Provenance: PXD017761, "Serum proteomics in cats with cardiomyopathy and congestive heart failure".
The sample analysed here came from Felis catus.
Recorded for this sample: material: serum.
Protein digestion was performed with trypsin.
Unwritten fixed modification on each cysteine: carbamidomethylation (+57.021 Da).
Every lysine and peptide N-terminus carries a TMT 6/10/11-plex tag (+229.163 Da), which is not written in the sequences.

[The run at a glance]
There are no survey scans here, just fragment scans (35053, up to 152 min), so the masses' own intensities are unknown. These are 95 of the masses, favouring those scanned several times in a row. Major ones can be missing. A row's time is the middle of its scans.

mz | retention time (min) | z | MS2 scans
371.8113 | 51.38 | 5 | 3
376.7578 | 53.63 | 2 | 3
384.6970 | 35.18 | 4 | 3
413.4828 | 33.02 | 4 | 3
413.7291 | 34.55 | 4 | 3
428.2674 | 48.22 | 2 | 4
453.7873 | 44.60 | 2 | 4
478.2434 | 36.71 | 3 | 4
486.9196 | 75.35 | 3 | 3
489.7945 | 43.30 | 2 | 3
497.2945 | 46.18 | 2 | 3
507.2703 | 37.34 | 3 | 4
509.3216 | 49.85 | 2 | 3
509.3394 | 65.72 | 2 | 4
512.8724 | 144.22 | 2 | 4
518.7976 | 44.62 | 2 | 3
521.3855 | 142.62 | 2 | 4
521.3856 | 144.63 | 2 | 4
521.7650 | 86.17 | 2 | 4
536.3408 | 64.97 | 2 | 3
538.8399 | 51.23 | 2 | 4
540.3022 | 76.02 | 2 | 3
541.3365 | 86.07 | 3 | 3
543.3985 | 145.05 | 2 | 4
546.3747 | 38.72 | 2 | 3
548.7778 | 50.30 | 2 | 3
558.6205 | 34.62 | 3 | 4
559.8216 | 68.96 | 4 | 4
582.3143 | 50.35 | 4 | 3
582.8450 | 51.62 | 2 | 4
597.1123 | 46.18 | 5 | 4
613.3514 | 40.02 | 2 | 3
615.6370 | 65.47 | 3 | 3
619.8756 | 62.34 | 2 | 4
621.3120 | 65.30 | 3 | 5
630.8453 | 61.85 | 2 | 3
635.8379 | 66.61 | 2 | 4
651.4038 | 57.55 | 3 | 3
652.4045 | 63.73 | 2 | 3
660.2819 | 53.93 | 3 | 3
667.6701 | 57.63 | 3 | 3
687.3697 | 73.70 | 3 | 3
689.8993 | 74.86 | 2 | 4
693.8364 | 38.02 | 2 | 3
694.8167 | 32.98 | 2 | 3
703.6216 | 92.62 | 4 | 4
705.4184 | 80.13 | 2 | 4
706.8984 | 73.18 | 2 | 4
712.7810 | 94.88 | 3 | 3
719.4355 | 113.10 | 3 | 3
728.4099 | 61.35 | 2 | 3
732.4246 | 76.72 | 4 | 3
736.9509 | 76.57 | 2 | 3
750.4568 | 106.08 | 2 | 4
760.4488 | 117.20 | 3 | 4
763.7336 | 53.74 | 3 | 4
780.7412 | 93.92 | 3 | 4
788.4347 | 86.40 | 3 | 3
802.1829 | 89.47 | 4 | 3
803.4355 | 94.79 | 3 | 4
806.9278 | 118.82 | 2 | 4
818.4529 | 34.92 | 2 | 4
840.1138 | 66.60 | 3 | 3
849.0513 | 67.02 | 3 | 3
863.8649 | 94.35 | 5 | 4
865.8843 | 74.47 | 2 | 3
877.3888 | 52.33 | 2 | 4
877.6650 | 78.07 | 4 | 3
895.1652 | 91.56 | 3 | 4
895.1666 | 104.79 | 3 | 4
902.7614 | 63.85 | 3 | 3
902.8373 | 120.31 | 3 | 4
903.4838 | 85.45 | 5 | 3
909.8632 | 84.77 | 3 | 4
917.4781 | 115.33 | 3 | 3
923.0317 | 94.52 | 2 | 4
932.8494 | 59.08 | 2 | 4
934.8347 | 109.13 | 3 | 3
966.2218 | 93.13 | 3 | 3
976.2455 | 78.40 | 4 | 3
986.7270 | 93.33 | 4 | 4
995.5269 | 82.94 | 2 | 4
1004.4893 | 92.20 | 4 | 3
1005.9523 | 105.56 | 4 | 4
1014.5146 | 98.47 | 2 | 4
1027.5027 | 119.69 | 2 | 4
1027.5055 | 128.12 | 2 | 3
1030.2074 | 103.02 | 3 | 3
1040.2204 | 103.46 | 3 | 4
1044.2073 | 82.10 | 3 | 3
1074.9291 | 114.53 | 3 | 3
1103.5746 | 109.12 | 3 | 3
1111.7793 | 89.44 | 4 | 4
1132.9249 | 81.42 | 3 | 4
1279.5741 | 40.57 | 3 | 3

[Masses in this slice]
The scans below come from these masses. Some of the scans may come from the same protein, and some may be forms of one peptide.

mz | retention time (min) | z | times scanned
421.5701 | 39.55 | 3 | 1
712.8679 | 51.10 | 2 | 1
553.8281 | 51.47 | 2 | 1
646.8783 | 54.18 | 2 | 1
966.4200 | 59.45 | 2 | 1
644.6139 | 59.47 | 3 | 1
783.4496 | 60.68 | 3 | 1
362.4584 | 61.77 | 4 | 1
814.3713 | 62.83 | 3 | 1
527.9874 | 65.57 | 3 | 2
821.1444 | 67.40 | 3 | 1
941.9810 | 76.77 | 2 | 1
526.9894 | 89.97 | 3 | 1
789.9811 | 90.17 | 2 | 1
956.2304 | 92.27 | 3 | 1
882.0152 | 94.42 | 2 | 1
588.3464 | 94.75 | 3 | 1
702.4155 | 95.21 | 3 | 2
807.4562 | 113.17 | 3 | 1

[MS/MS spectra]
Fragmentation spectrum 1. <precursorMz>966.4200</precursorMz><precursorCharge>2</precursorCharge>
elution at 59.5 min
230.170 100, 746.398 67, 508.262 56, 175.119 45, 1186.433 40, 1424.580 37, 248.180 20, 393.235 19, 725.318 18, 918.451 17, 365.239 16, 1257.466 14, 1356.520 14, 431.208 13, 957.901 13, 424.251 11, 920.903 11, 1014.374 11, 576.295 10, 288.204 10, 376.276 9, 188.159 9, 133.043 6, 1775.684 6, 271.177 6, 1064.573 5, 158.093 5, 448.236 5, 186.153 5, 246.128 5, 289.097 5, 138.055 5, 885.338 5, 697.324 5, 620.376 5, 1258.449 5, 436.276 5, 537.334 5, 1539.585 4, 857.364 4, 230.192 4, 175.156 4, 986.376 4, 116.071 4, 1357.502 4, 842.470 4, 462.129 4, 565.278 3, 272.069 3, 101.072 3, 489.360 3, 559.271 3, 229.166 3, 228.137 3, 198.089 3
Top hit: YDGCCEGDAVQCIR
P(correct): 99%
From: Albumin domain-containing protein (AFM, A0ABI7XHI1)
Annotation: imm. Q 101.072, imm. C(cam) 133.043, y1-NH3+ 158.093, y1+ 175.119, int VQ 228.137, whole tag 230.170, y2-NH3+ 271.177, y2+ 288.204, int QC 289.097, a1+ 365.239, b1+ 393.235, y7++ 431.208, y3+ 448.236, int CEGD 462.129, b2+ 508.262, y4-NH3+ 559.271, b3+ 565.278, y4+ 576.295, b4+ 725.318, y6+ 746.398, b5+ 885.338, y8+ 918.451, parent-NH3++ 957.901, b6+ 1014.374, b8+ 1186.433, b9+ 1257.466, b10+ 1356.520, y12+ 1424.580, y13+ 1539.585

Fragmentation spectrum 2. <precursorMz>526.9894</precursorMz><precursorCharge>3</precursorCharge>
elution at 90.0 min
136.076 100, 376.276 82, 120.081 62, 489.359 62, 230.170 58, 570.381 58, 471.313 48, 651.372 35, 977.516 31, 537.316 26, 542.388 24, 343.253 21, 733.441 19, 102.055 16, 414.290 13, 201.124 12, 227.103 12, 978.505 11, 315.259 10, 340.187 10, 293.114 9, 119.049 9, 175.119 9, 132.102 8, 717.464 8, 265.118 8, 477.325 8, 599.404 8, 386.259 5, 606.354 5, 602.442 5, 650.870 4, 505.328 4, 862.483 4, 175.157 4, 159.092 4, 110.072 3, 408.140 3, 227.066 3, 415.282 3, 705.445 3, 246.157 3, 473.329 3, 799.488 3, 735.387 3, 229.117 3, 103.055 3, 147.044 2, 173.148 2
Top hit: IAGVYEDLLK
P(correct): 99%
From: Albumin domain-containing protein (AFM, A0ABI7XHI1)
Annotation: imm. E 102.055, imm. Y 136.076, int DL-CO 201.124, int DL 229.117, whole tag 230.170, int YE-CO 265.118, int YE 293.114, a1+ 315.259, b1+ 343.253, y1+ 376.276, int YED 408.140, b2+ 414.290, b3+ 471.313, y2+ 489.359, a4+ 542.388, b4+ 570.381, y3+ 602.442, a5+ 705.445, y4+ 717.464, b5+ 733.441, b6+ 862.483, b7+ 977.516

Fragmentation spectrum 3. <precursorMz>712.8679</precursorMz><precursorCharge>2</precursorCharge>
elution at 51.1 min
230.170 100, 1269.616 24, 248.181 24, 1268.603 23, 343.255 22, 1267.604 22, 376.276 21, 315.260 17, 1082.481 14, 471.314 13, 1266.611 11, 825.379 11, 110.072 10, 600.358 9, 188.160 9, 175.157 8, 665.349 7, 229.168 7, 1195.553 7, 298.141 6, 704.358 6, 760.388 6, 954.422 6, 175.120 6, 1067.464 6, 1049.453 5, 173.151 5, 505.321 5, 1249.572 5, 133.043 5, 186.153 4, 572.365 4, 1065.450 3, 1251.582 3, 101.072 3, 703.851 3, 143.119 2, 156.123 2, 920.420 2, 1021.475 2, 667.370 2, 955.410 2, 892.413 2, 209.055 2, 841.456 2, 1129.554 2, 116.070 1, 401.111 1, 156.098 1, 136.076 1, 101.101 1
Top hit: IQECCEK
P(correct): 99%
From: Albumin domain-containing protein (AFM, A0ABI7XHI1)
Annotation: imm. Q 101.072, imm. C(cam) 133.043, whole tag 230.170, a1+ 315.260, b1+ 343.255, y1+ 376.276, b2+ 471.314, y2+ 505.321, a3+ 572.365, b3+ 600.358, y3+ 665.349, parent-NH3++ 704.358, b4+ 760.388, y4+ 825.379, b5+ 920.420, y5+ 954.422, b6+ 1049.453, y6-NH3+ 1065.450, y6+ 1082.481

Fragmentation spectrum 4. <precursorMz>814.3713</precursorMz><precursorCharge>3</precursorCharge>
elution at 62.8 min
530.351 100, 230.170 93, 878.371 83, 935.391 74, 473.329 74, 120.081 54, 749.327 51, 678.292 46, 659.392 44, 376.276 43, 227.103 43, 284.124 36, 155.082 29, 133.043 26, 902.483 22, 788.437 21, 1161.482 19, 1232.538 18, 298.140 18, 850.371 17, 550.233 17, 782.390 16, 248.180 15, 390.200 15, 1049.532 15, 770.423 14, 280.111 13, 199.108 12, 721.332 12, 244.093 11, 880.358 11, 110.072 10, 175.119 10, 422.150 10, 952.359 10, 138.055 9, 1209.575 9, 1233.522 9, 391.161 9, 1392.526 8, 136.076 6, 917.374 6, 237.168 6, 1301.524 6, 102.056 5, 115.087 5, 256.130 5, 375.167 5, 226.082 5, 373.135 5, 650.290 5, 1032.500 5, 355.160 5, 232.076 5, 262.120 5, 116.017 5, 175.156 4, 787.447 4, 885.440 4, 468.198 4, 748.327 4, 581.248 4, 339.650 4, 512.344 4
Top hit: CCQAEGPEACFNEEGPK
P(correct): 99%
From: Albumin domain-containing protein (AFM, A0ABI7XHI1)
Annotation: imm. E 102.056, imm. F 120.081, imm. C(cam) 133.043, int GP 155.082, int PE-CO 199.108, int NE-H2O 226.082, int PE 227.103, whole tag 230.170, int AC 232.076, y2++ 237.168, int NE 244.093, int FN 262.120, int EGP 284.124, int PEA 298.140, int AEGP 355.160, int NEE 373.135, y1+ 376.276, b1+ 390.200, int FNE 391.161, int CFN 422.150, y2+ 473.329, y3-H2O+ 512.344, y3+ 530.351, b2+ 550.233, a3+ 650.290, y4+ 659.392, b3+ 678.292, a4+ 721.332, b4+ 749.327, y5-H2O+ 770.423, y5+ 788.437, a5+ 850.371, b5+ 878.371, y6+ 902.483, b6-H2O+ 917.374, b6+ 935.391, b8+ 1161.482, y8+ 1209.575, b9+ 1232.538

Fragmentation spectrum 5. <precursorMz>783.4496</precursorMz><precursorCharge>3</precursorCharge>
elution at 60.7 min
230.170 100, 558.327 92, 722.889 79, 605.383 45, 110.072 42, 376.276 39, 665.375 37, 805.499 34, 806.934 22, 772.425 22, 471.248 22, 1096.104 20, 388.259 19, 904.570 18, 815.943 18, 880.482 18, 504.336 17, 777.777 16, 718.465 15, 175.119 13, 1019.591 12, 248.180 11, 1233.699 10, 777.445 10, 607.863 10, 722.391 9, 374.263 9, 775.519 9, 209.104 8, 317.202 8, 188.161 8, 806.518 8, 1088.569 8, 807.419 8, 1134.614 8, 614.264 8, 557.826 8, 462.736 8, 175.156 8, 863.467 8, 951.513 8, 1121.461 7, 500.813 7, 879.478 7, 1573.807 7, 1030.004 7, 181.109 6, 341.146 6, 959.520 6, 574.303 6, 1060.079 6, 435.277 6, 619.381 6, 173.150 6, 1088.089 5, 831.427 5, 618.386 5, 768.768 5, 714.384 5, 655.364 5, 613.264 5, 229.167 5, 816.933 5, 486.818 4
Top hit: STKPQDVDDVSITQK
P(correct): 99%
From: Albumin domain-containing protein (AFM, A0ABI7XHI1)
Annotation: whole tag 230.170, b1+ 317.202, int PQD 341.146, y1+ 376.276, b3++ 388.259, b5++ 500.813, y2+ 504.336, b6++ 558.327, y3+ 605.383, b7++ 607.863, b8++ 665.375, b9-NH3++ 714.384, y4+ 718.465, b9++ 722.889, b10++ 772.425, parent-H2O+++ 777.445, parent-NH3+++ 777.777, y5+ 805.499, b11-H2O++ 806.934, b11-NH3++ 807.419, b11++ 815.943, b12-H2O++ 863.467, y6+ 904.570, y7+ 1019.591, y8+ 1134.614, y9+ 1233.699

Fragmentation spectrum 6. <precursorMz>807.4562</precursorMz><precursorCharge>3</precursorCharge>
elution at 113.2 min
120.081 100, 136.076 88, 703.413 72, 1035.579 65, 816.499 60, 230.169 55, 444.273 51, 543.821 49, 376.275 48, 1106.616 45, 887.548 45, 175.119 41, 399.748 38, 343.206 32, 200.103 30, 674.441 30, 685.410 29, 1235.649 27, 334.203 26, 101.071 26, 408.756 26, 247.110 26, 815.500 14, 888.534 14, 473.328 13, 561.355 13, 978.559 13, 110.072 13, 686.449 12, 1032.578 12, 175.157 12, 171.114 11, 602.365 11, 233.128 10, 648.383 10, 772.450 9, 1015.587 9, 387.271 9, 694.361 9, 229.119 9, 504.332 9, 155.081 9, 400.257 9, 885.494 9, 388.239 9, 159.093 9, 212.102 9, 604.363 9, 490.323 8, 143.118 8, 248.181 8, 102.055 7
Top hit: TGLTTLAQAVEAGYEVTVLVR
P(correct): 99%
From: NAD(P)-binding domain-containing protein (BLVRB, A0ABI8AMI3)
Annotation: imm. Q 101.071, imm. E 102.055, imm. Y 136.076, int GL-CO 143.118, int GL 171.114, y1+ 175.119, int AQ 200.103, int VE 229.119, whole tag 230.169, y3+ 387.271, b2+ 388.239, a3+ 473.328, b4+ 602.365, b5-H2O+ 685.410, y6+ 686.449, b5+ 703.413, y7+ 815.500, b6+ 816.499, b7+ 887.548, y8+ 978.559, b8+ 1015.587, y9+ 1035.579, y10+ 1106.616, y11+ 1235.649

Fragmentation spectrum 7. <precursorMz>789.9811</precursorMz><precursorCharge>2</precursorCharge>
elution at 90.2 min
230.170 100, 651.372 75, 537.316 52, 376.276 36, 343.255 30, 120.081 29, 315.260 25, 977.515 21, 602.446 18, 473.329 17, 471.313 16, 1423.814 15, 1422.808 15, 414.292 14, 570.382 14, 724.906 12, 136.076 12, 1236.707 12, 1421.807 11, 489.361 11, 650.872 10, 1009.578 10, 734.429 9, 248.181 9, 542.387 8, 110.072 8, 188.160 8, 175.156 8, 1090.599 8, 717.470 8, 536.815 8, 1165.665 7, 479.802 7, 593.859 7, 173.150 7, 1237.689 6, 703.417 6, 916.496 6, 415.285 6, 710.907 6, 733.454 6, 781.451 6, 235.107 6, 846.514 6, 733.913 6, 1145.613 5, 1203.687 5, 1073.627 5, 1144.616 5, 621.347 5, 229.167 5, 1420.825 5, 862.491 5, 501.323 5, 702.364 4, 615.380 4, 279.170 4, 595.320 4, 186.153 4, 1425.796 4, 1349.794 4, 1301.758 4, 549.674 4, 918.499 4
The same neutral mass as scan 2, at another charge and at about the same time. Shared peaks include that scan's b3+, b4+, b6+, b7+, y1+, y2+, y3+ and y4+.
Top hit: IAGVYEDLLK
P(correct): 99%
From: Albumin domain-containing protein (AFM, A0ABI7XHI1)
Annotation: imm. Y 136.076, whole tag 230.170, a1+ 315.260, b1+ 343.255, y1+ 376.276, b2+ 414.292, b3+ 471.313, y2+ 489.361, a4+ 542.387, b4+ 570.382, y3+ 602.446, y4+ 717.470, y5+ 846.514, b6+ 862.491, b7+ 977.515, y6+ 1009.578, b8+ 1090.599, y8+ 1165.665, b9+ 1203.687, y9+ 1236.707

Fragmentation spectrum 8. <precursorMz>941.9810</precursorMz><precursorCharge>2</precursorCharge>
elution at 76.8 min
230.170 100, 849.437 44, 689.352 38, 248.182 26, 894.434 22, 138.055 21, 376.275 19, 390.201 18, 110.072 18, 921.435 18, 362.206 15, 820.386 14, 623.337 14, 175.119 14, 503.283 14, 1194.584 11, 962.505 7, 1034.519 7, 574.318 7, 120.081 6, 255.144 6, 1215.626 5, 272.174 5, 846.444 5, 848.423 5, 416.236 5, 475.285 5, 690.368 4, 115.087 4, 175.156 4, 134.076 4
Top hit: CLADMTLPECSK
P(correct): 99%
From: Albumin domain-containing protein (AFM, A0ABI7XHI1)
Annotation: whole tag 230.170, a1+ 362.206, y1+ 376.275, b1+ 390.201, a2+ 475.285, b2+ 503.283, b3+ 574.318, y3+ 623.337, b4+ 689.352, b5+ 820.386, y5+ 849.437, b6+ 921.435, b7+ 1034.519

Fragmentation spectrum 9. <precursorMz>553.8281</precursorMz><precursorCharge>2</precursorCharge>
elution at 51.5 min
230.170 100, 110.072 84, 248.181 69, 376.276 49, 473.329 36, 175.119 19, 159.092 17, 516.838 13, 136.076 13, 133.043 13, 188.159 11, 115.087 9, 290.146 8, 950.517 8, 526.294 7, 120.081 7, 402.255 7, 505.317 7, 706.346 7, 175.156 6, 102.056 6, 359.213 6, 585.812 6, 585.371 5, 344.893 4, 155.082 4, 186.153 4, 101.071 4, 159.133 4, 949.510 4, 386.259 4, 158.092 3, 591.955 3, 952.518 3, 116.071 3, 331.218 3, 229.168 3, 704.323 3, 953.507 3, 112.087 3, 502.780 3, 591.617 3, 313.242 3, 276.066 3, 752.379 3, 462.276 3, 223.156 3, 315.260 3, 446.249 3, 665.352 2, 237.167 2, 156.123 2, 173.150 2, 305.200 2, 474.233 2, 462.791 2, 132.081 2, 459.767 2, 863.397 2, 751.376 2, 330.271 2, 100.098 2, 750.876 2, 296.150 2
Top hit: no confident match

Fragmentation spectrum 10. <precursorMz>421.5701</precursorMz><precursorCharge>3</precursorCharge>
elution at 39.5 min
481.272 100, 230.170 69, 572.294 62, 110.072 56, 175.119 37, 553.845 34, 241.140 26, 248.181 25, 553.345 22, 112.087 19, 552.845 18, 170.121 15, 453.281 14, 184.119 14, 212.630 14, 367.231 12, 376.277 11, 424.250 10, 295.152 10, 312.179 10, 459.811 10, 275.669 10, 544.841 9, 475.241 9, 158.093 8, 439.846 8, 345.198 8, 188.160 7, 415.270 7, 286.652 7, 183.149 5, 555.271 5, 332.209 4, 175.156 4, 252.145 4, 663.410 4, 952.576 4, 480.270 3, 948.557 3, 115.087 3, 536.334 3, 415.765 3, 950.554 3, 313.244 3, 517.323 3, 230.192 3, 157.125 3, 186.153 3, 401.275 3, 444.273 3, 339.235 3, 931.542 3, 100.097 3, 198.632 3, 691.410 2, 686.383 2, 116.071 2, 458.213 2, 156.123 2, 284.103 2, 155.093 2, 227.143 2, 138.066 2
Top hit: HGGPLPYHR
P(correct): 99%
From: Amine oxidase (AOC3, A0ABI7X855)
Annotation: imm. H 110.072, imm. R-NH3 112.087, y1-NH3+ 158.093, y1+ 175.119, b1++ 184.119, b2++ 212.630, whole tag 230.170, b3++ 241.140, y4++ 286.652, y2-NH3+ 295.152, y2+ 312.179, a1+ 339.235, b1+ 367.231, b2+ 424.250, a3+ 453.281, y3-NH3+ 458.213, y3+ 475.241, b3+ 481.272, y4-NH3+ 555.271, y4+ 572.294, b5+ 691.410

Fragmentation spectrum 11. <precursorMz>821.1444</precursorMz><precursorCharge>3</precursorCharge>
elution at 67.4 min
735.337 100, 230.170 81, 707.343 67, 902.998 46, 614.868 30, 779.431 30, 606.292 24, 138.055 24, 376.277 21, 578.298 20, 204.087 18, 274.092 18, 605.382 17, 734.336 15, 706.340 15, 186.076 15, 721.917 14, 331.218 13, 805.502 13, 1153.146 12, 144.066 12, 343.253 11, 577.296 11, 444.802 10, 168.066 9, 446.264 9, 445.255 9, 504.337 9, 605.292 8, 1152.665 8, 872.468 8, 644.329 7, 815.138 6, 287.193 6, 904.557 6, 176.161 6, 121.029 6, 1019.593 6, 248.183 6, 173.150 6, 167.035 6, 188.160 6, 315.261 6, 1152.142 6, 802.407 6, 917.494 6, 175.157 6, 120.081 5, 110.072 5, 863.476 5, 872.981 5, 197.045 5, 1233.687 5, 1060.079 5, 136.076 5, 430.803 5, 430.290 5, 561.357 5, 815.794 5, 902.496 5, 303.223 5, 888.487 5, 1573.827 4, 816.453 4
Compared with scan 5, the neutral mass is about 113.08 Da heavier. Shared peaks include scan 5's y1+, y2+, y3+, y5+, y6+, y7+ and y9+. Shifted by that mass, divided by the ion's charge: that scan's b1+ to 430.290 (b2+ here), b3++ to 444.802 (b4++ here), b6++ to 614.868 (b7++ here), b8++ to 721.917 (b9++ here), b9++ to 779.431 (b10++ here).
Top hit: LSTKPQDVDDVSITQK
P(correct): 99%
From: Albumin domain-containing protein (AFM, A0ABI7XHI1)
Annotation: whole tag 230.170, a1+ 315.261, b1+ 343.253, y1+ 376.277, b2+ 430.290, b4++ 444.802, y2+ 504.337, y3+ 605.382, b7++ 614.868, b9++ 721.917, b10++ 779.431, y5+ 805.502, parent-H2O+++ 815.138, b12-H2O++ 863.476, b12++ 872.468, y6+ 904.557, y7+ 1019.593, y15++ 1060.079, y9+ 1233.687, y12+ 1573.827

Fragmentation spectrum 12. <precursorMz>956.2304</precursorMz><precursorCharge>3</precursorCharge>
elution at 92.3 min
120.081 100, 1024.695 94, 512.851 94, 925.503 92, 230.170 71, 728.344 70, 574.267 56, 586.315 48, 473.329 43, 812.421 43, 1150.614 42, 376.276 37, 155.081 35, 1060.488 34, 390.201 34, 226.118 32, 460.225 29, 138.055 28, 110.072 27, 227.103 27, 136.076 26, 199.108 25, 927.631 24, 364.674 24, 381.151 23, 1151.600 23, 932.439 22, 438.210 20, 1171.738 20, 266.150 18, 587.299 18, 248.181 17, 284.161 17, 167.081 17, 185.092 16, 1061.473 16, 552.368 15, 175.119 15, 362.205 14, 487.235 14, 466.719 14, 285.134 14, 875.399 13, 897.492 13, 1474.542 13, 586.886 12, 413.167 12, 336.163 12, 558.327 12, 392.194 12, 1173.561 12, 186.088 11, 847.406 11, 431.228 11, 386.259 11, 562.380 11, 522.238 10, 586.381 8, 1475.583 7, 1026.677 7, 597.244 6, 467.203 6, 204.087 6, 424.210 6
Top hit: CPVPELLGGPSVFIFPPKPK
P(correct): 90%
Annotation: imm. F 120.081, whole tag 230.170, int PSV-H2O 266.150, int PSV 284.161, a1+ 362.205, y1+ 376.276, b1+ 390.201, int PSVF 431.228, y2+ 473.329, y5++ 512.851, int PPK 552.368, a3+ 558.327, b3+ 586.315, y6++ 586.381, b5+ 812.421, b6+ 925.503, y4+ 927.631, y5+ 1024.695

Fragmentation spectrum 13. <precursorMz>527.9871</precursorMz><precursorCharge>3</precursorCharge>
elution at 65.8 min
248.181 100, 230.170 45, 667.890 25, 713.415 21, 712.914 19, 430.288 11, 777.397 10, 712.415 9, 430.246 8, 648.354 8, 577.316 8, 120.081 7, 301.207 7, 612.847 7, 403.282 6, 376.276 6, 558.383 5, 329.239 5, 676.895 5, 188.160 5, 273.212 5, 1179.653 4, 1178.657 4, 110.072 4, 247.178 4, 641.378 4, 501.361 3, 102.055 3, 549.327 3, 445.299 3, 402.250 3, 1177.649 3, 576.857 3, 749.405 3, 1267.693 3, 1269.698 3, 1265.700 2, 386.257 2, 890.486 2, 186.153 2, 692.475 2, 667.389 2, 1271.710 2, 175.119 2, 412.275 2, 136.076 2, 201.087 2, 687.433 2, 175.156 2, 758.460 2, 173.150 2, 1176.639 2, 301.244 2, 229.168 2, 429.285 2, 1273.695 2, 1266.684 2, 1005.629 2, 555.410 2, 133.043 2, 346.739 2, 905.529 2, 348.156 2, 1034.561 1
Top hit: AEFAERTVAK picked at isotope +2
P(correct): 90%
From: Tropomyosin 4 (TPM4, A0ABI7YWS0)
Annotation: imm. E 102.055, imm. F 120.081, whole tag 230.170, a1+ 273.212, b1+ 301.207, y1+ 376.276, a2+ 402.250, b2+ 430.246, y2-NH3+ 430.288, a3+ 549.327, b3+ 577.316, b4+ 648.354, a5+ 749.405, b5+ 777.397

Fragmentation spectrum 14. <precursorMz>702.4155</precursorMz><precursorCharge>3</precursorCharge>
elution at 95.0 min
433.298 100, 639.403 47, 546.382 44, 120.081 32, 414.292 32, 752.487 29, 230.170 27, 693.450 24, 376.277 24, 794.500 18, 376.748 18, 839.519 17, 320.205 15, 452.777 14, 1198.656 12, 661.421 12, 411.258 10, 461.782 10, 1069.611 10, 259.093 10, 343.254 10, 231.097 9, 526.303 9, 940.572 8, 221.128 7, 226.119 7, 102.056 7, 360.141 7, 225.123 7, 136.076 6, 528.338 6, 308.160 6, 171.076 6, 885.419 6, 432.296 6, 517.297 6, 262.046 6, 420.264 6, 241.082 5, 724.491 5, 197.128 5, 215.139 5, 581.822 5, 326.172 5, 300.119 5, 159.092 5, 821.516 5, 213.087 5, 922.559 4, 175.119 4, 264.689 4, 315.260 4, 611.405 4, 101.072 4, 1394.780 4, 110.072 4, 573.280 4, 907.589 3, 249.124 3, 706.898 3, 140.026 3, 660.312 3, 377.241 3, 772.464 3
Top hit: IAPQLSTEELTFLGK
P(correct): 99%
From: Albumin domain-containing protein (AFM, A0ABI7XHI1)
Annotation: imm. Q 101.072, imm. E 102.056, imm. F 120.081, int LT-H2O 197.128, int TE-H2O 213.087, int LT 215.139, int TF-CO 221.128, int PQ 226.119, whole tag 230.170, int TE 231.097, int EE-H2O 241.082, int TF 249.124, int EE 259.093, a1+ 315.260, b1+ 343.254, int TEE 360.141, y1+ 376.277, b2+ 414.292, y2+ 433.298, y3+ 546.382, a4+ 611.405, b4+ 639.403, y4+ 693.450, a5+ 724.491, b5+ 752.487, y5+ 794.500, b6-H2O+ 821.516, b6+ 839.519, y6+ 907.589, b7-H2O+ 922.559, b7+ 940.572, b8+ 1069.611, b9+ 1198.656, b11-H2O+ 1394.780

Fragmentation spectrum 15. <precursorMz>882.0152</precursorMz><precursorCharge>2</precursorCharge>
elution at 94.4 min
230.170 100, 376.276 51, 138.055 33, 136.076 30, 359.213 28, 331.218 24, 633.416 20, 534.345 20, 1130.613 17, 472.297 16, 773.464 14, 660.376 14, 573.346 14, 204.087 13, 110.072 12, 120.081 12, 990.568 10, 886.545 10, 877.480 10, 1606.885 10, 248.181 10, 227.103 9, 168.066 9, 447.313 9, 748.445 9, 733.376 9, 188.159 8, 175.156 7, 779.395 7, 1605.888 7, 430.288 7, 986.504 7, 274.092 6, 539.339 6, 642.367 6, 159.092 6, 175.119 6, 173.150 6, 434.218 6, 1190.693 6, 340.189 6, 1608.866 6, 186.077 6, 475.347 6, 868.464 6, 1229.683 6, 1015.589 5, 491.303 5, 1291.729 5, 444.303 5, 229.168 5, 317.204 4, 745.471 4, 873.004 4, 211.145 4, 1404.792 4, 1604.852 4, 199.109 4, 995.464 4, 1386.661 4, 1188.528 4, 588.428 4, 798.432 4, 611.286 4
Top hit: ELTSLLEDVSAK
P(correct): 99%
From: Albumin domain-containing protein (AFM, A0ABI7XHI1)
Annotation: whole tag 230.170, a1+ 331.218, b1+ 359.213, y1+ 376.276, y2-NH3+ 430.288, a2+ 444.303, y2+ 447.313, b2+ 472.297, y3+ 534.345, b3+ 573.346, y4+ 633.416, b4-H2O+ 642.367, b4+ 660.376, a5+ 745.471, y5+ 748.445, b5+ 773.464, parent-H2O++ 873.004, y6+ 877.480, b6+ 886.545, y7+ 990.568, b7+ 1015.589, b8+ 1130.613, y9+ 1190.693, b9+ 1229.683, y10+ 1291.729

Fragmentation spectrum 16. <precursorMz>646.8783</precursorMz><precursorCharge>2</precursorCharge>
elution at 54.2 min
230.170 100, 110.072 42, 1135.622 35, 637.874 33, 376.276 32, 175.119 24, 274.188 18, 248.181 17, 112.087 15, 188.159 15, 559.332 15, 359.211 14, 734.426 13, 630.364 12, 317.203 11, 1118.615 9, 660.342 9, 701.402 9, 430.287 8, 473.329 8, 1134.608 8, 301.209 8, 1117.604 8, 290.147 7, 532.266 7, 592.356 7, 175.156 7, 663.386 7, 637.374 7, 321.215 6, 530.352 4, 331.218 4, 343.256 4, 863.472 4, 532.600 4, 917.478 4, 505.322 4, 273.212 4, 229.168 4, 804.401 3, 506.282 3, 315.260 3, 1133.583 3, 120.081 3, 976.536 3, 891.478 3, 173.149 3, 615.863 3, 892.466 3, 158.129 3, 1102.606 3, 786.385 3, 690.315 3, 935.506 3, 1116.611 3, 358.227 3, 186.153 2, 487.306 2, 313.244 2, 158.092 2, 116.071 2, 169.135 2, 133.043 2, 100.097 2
Top hit: SLEAASEK
P(correct): 99%
From: Tropomyosin 4 (TPM4, A0ABI7YWS0)
Annotation: whole tag 230.170, b1+ 317.203, y1+ 376.276, b2+ 430.287, y2-H2O+ 487.306, y2+ 505.322, b3+ 559.332, y3+ 592.356, b4+ 630.364, parent-H2O++ 637.874, y4+ 663.386, b5+ 701.402, y5+ 734.426, y6+ 863.472, b7+ 917.478, y7+ 976.536

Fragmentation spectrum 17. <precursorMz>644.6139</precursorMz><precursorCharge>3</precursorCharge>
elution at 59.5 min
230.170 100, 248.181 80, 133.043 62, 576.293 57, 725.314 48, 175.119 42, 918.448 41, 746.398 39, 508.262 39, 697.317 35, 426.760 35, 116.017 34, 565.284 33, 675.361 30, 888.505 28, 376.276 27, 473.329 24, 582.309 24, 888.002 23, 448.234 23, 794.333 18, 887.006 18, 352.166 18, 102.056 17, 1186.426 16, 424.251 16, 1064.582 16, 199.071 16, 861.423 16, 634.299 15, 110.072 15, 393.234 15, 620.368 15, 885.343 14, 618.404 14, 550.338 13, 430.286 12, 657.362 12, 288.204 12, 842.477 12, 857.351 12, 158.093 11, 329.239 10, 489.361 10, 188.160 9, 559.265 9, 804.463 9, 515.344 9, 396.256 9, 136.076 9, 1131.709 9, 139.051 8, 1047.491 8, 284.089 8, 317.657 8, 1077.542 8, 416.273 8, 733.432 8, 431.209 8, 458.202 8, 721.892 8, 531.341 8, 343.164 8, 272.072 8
Same neutral mass as scan 1, in a different charge state and at about the same time. The peaks in common include scan 1's b5+, b8+, y1+, y2+, y3+, y4+, y6+ and y8+.
Top hit: YDGCCEGDAVQCIR
P(correct): 99%
From: Albumin domain-containing protein (AFM, A0ABI7XHI1)
Annotation: imm. E 102.056, imm. C(cam) 133.043, imm. Y 136.076, y1-NH3+ 158.093, y1+ 175.119, whole tag 230.170, y2+ 288.204, int GDAV 343.164, b1+ 393.234, y3+ 448.234, b2+ 508.262, y4-NH3+ 559.265, b3+ 565.284, y4+ 576.293, y5+ 675.361, a4+ 697.317, b4+ 725.314, y6+ 746.398, a5+ 857.351, y7+ 861.423, b5+ 885.343, y8+ 918.448, y9+ 1047.491, b8+ 1186.426

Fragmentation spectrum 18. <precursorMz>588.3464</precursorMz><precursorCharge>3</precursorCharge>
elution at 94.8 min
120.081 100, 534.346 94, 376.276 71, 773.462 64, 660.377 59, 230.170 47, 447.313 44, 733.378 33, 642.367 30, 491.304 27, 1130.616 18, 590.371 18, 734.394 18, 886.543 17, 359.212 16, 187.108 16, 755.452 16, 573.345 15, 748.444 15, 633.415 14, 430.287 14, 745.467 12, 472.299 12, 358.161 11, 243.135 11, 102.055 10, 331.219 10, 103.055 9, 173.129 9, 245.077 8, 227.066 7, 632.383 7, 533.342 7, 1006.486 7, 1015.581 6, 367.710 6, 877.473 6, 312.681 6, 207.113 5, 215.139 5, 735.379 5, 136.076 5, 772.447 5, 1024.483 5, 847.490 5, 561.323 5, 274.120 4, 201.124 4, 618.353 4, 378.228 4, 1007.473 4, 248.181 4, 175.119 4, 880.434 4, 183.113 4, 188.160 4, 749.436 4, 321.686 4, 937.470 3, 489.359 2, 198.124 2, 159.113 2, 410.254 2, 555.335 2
The same neutral mass as scan 15, in a different charge state and at about the same time. The peaks in common include that scan's b6+, b7+, b8+, y1+, y2+, y3+, y4+ and y5+.
Top hit: ELTSLLEDVSAK
P(correct): 99%
From: Albumin domain-containing protein (AFM, A0ABI7XHI1)
Annotation: imm. E 102.055, int VS-CO 159.113, int SL-CO 173.129, int SL-H2O 183.113, int VS 187.108, int SL 201.124, int LT 215.139, int ED-H2O 227.066, whole tag 230.170, int LE 243.135, int ED 245.077, a1+ 331.219, int LED 358.161, b1+ 359.212, y1+ 376.276, y2-NH3+ 430.287, y2+ 447.313, b2+ 472.299, y3+ 534.346, b3-H2O+ 555.335, b3+ 573.345, a4+ 632.383, y4+ 633.415, b4-H2O+ 642.367, b4+ 660.377, a5+ 745.467, y5+ 748.444, b5-H2O+ 755.452, b5+ 773.462, b6+ 886.543, b7+ 1015.581, b8+ 1130.616

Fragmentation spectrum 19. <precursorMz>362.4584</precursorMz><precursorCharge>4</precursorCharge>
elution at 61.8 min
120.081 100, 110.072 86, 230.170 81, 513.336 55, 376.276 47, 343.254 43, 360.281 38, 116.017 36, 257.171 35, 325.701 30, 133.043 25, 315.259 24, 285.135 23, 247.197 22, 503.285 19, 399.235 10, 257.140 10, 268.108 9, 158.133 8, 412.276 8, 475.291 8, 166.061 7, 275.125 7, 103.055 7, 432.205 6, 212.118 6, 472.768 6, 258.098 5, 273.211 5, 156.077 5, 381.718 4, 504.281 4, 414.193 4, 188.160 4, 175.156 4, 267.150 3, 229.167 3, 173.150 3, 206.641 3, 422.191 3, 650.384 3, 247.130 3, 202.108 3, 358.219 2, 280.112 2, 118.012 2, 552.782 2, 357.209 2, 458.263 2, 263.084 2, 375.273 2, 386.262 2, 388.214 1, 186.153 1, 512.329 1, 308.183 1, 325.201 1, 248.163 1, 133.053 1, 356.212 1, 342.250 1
Top hit: LCFFHHK
P(correct): 99%
From: Albumin domain-containing protein (AFM, A0ABI7XHI1)
Annotation: imm. H 110.072, imm. F 120.081, imm. C(cam) 133.043, whole tag 230.170, int HH-CO 247.130, int FH-CO 257.140, y2++ 257.171, int HH 275.125, int FH 285.135, a1+ 315.259, y3++ 325.701, b1+ 343.254, y1+ 376.276, y4++ 399.235, int FHH 422.191, int FFH 432.205, y5++ 472.768, a2+ 475.291, b2+ 503.285, y2+ 513.336, y6++ 552.782

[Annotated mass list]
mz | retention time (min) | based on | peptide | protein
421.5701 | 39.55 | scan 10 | HGGPLPYHR | AOC3
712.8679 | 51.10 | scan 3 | IQECCEK | AFM
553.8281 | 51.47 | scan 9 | unlabelled | -
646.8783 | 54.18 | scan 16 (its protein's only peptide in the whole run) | SLEAASEK | TPM4 (rests on one peptide)
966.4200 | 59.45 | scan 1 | YDGCCEGDAVQCIR | AFM
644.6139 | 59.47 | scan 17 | YDGCCEGDAVQCIR | AFM
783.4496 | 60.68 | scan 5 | STKPQDVDDVSITQK | AFM
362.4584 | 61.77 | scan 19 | LCFFHHK | AFM
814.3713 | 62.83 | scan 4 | CCQAEGPEACFNEEGPK | AFM
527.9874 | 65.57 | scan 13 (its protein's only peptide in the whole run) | AEFAERTVAK picked at isotope +2 | TPM4 (rests on one peptide)
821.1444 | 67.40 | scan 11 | LSTKPQDVDDVSITQK | AFM
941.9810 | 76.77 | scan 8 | CLADMTLPECSK | AFM
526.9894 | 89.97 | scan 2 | IAGVYEDLLK | AFM
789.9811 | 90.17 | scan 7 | IAGVYEDLLK | AFM
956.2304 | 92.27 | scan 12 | CPVPELLGGPSVFIFPPKPK | -
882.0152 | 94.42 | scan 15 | ELTSLLEDVSAK | AFM
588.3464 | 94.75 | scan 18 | ELTSLLEDVSAK | AFM
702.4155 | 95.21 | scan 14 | IAPQLSTEELTFLGK | AFM
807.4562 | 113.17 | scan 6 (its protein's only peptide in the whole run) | TGLTTLAQAVEAGYEVTVLVR | BLVRB (rests on one peptide)

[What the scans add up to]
- Scans 1, 2, 3, 4, 5, 7, 8, 11, 14, 15, 17, 18 and 19: 10 peptides of Albumin domain-containing protein (AFM, A0ABI7XHI1). These scans cover residues 22-37, 77-88, 123-129, 254-279, 299-305, 373-382, 438-452 and 580-596 of its 601 residues.
- Scans 13 and 16: 2 peptides of Tropomyosin 4 (TPM4, A0ABI7YWS0). These scans cover residues 206-213 and 239-248 of its 284 residues.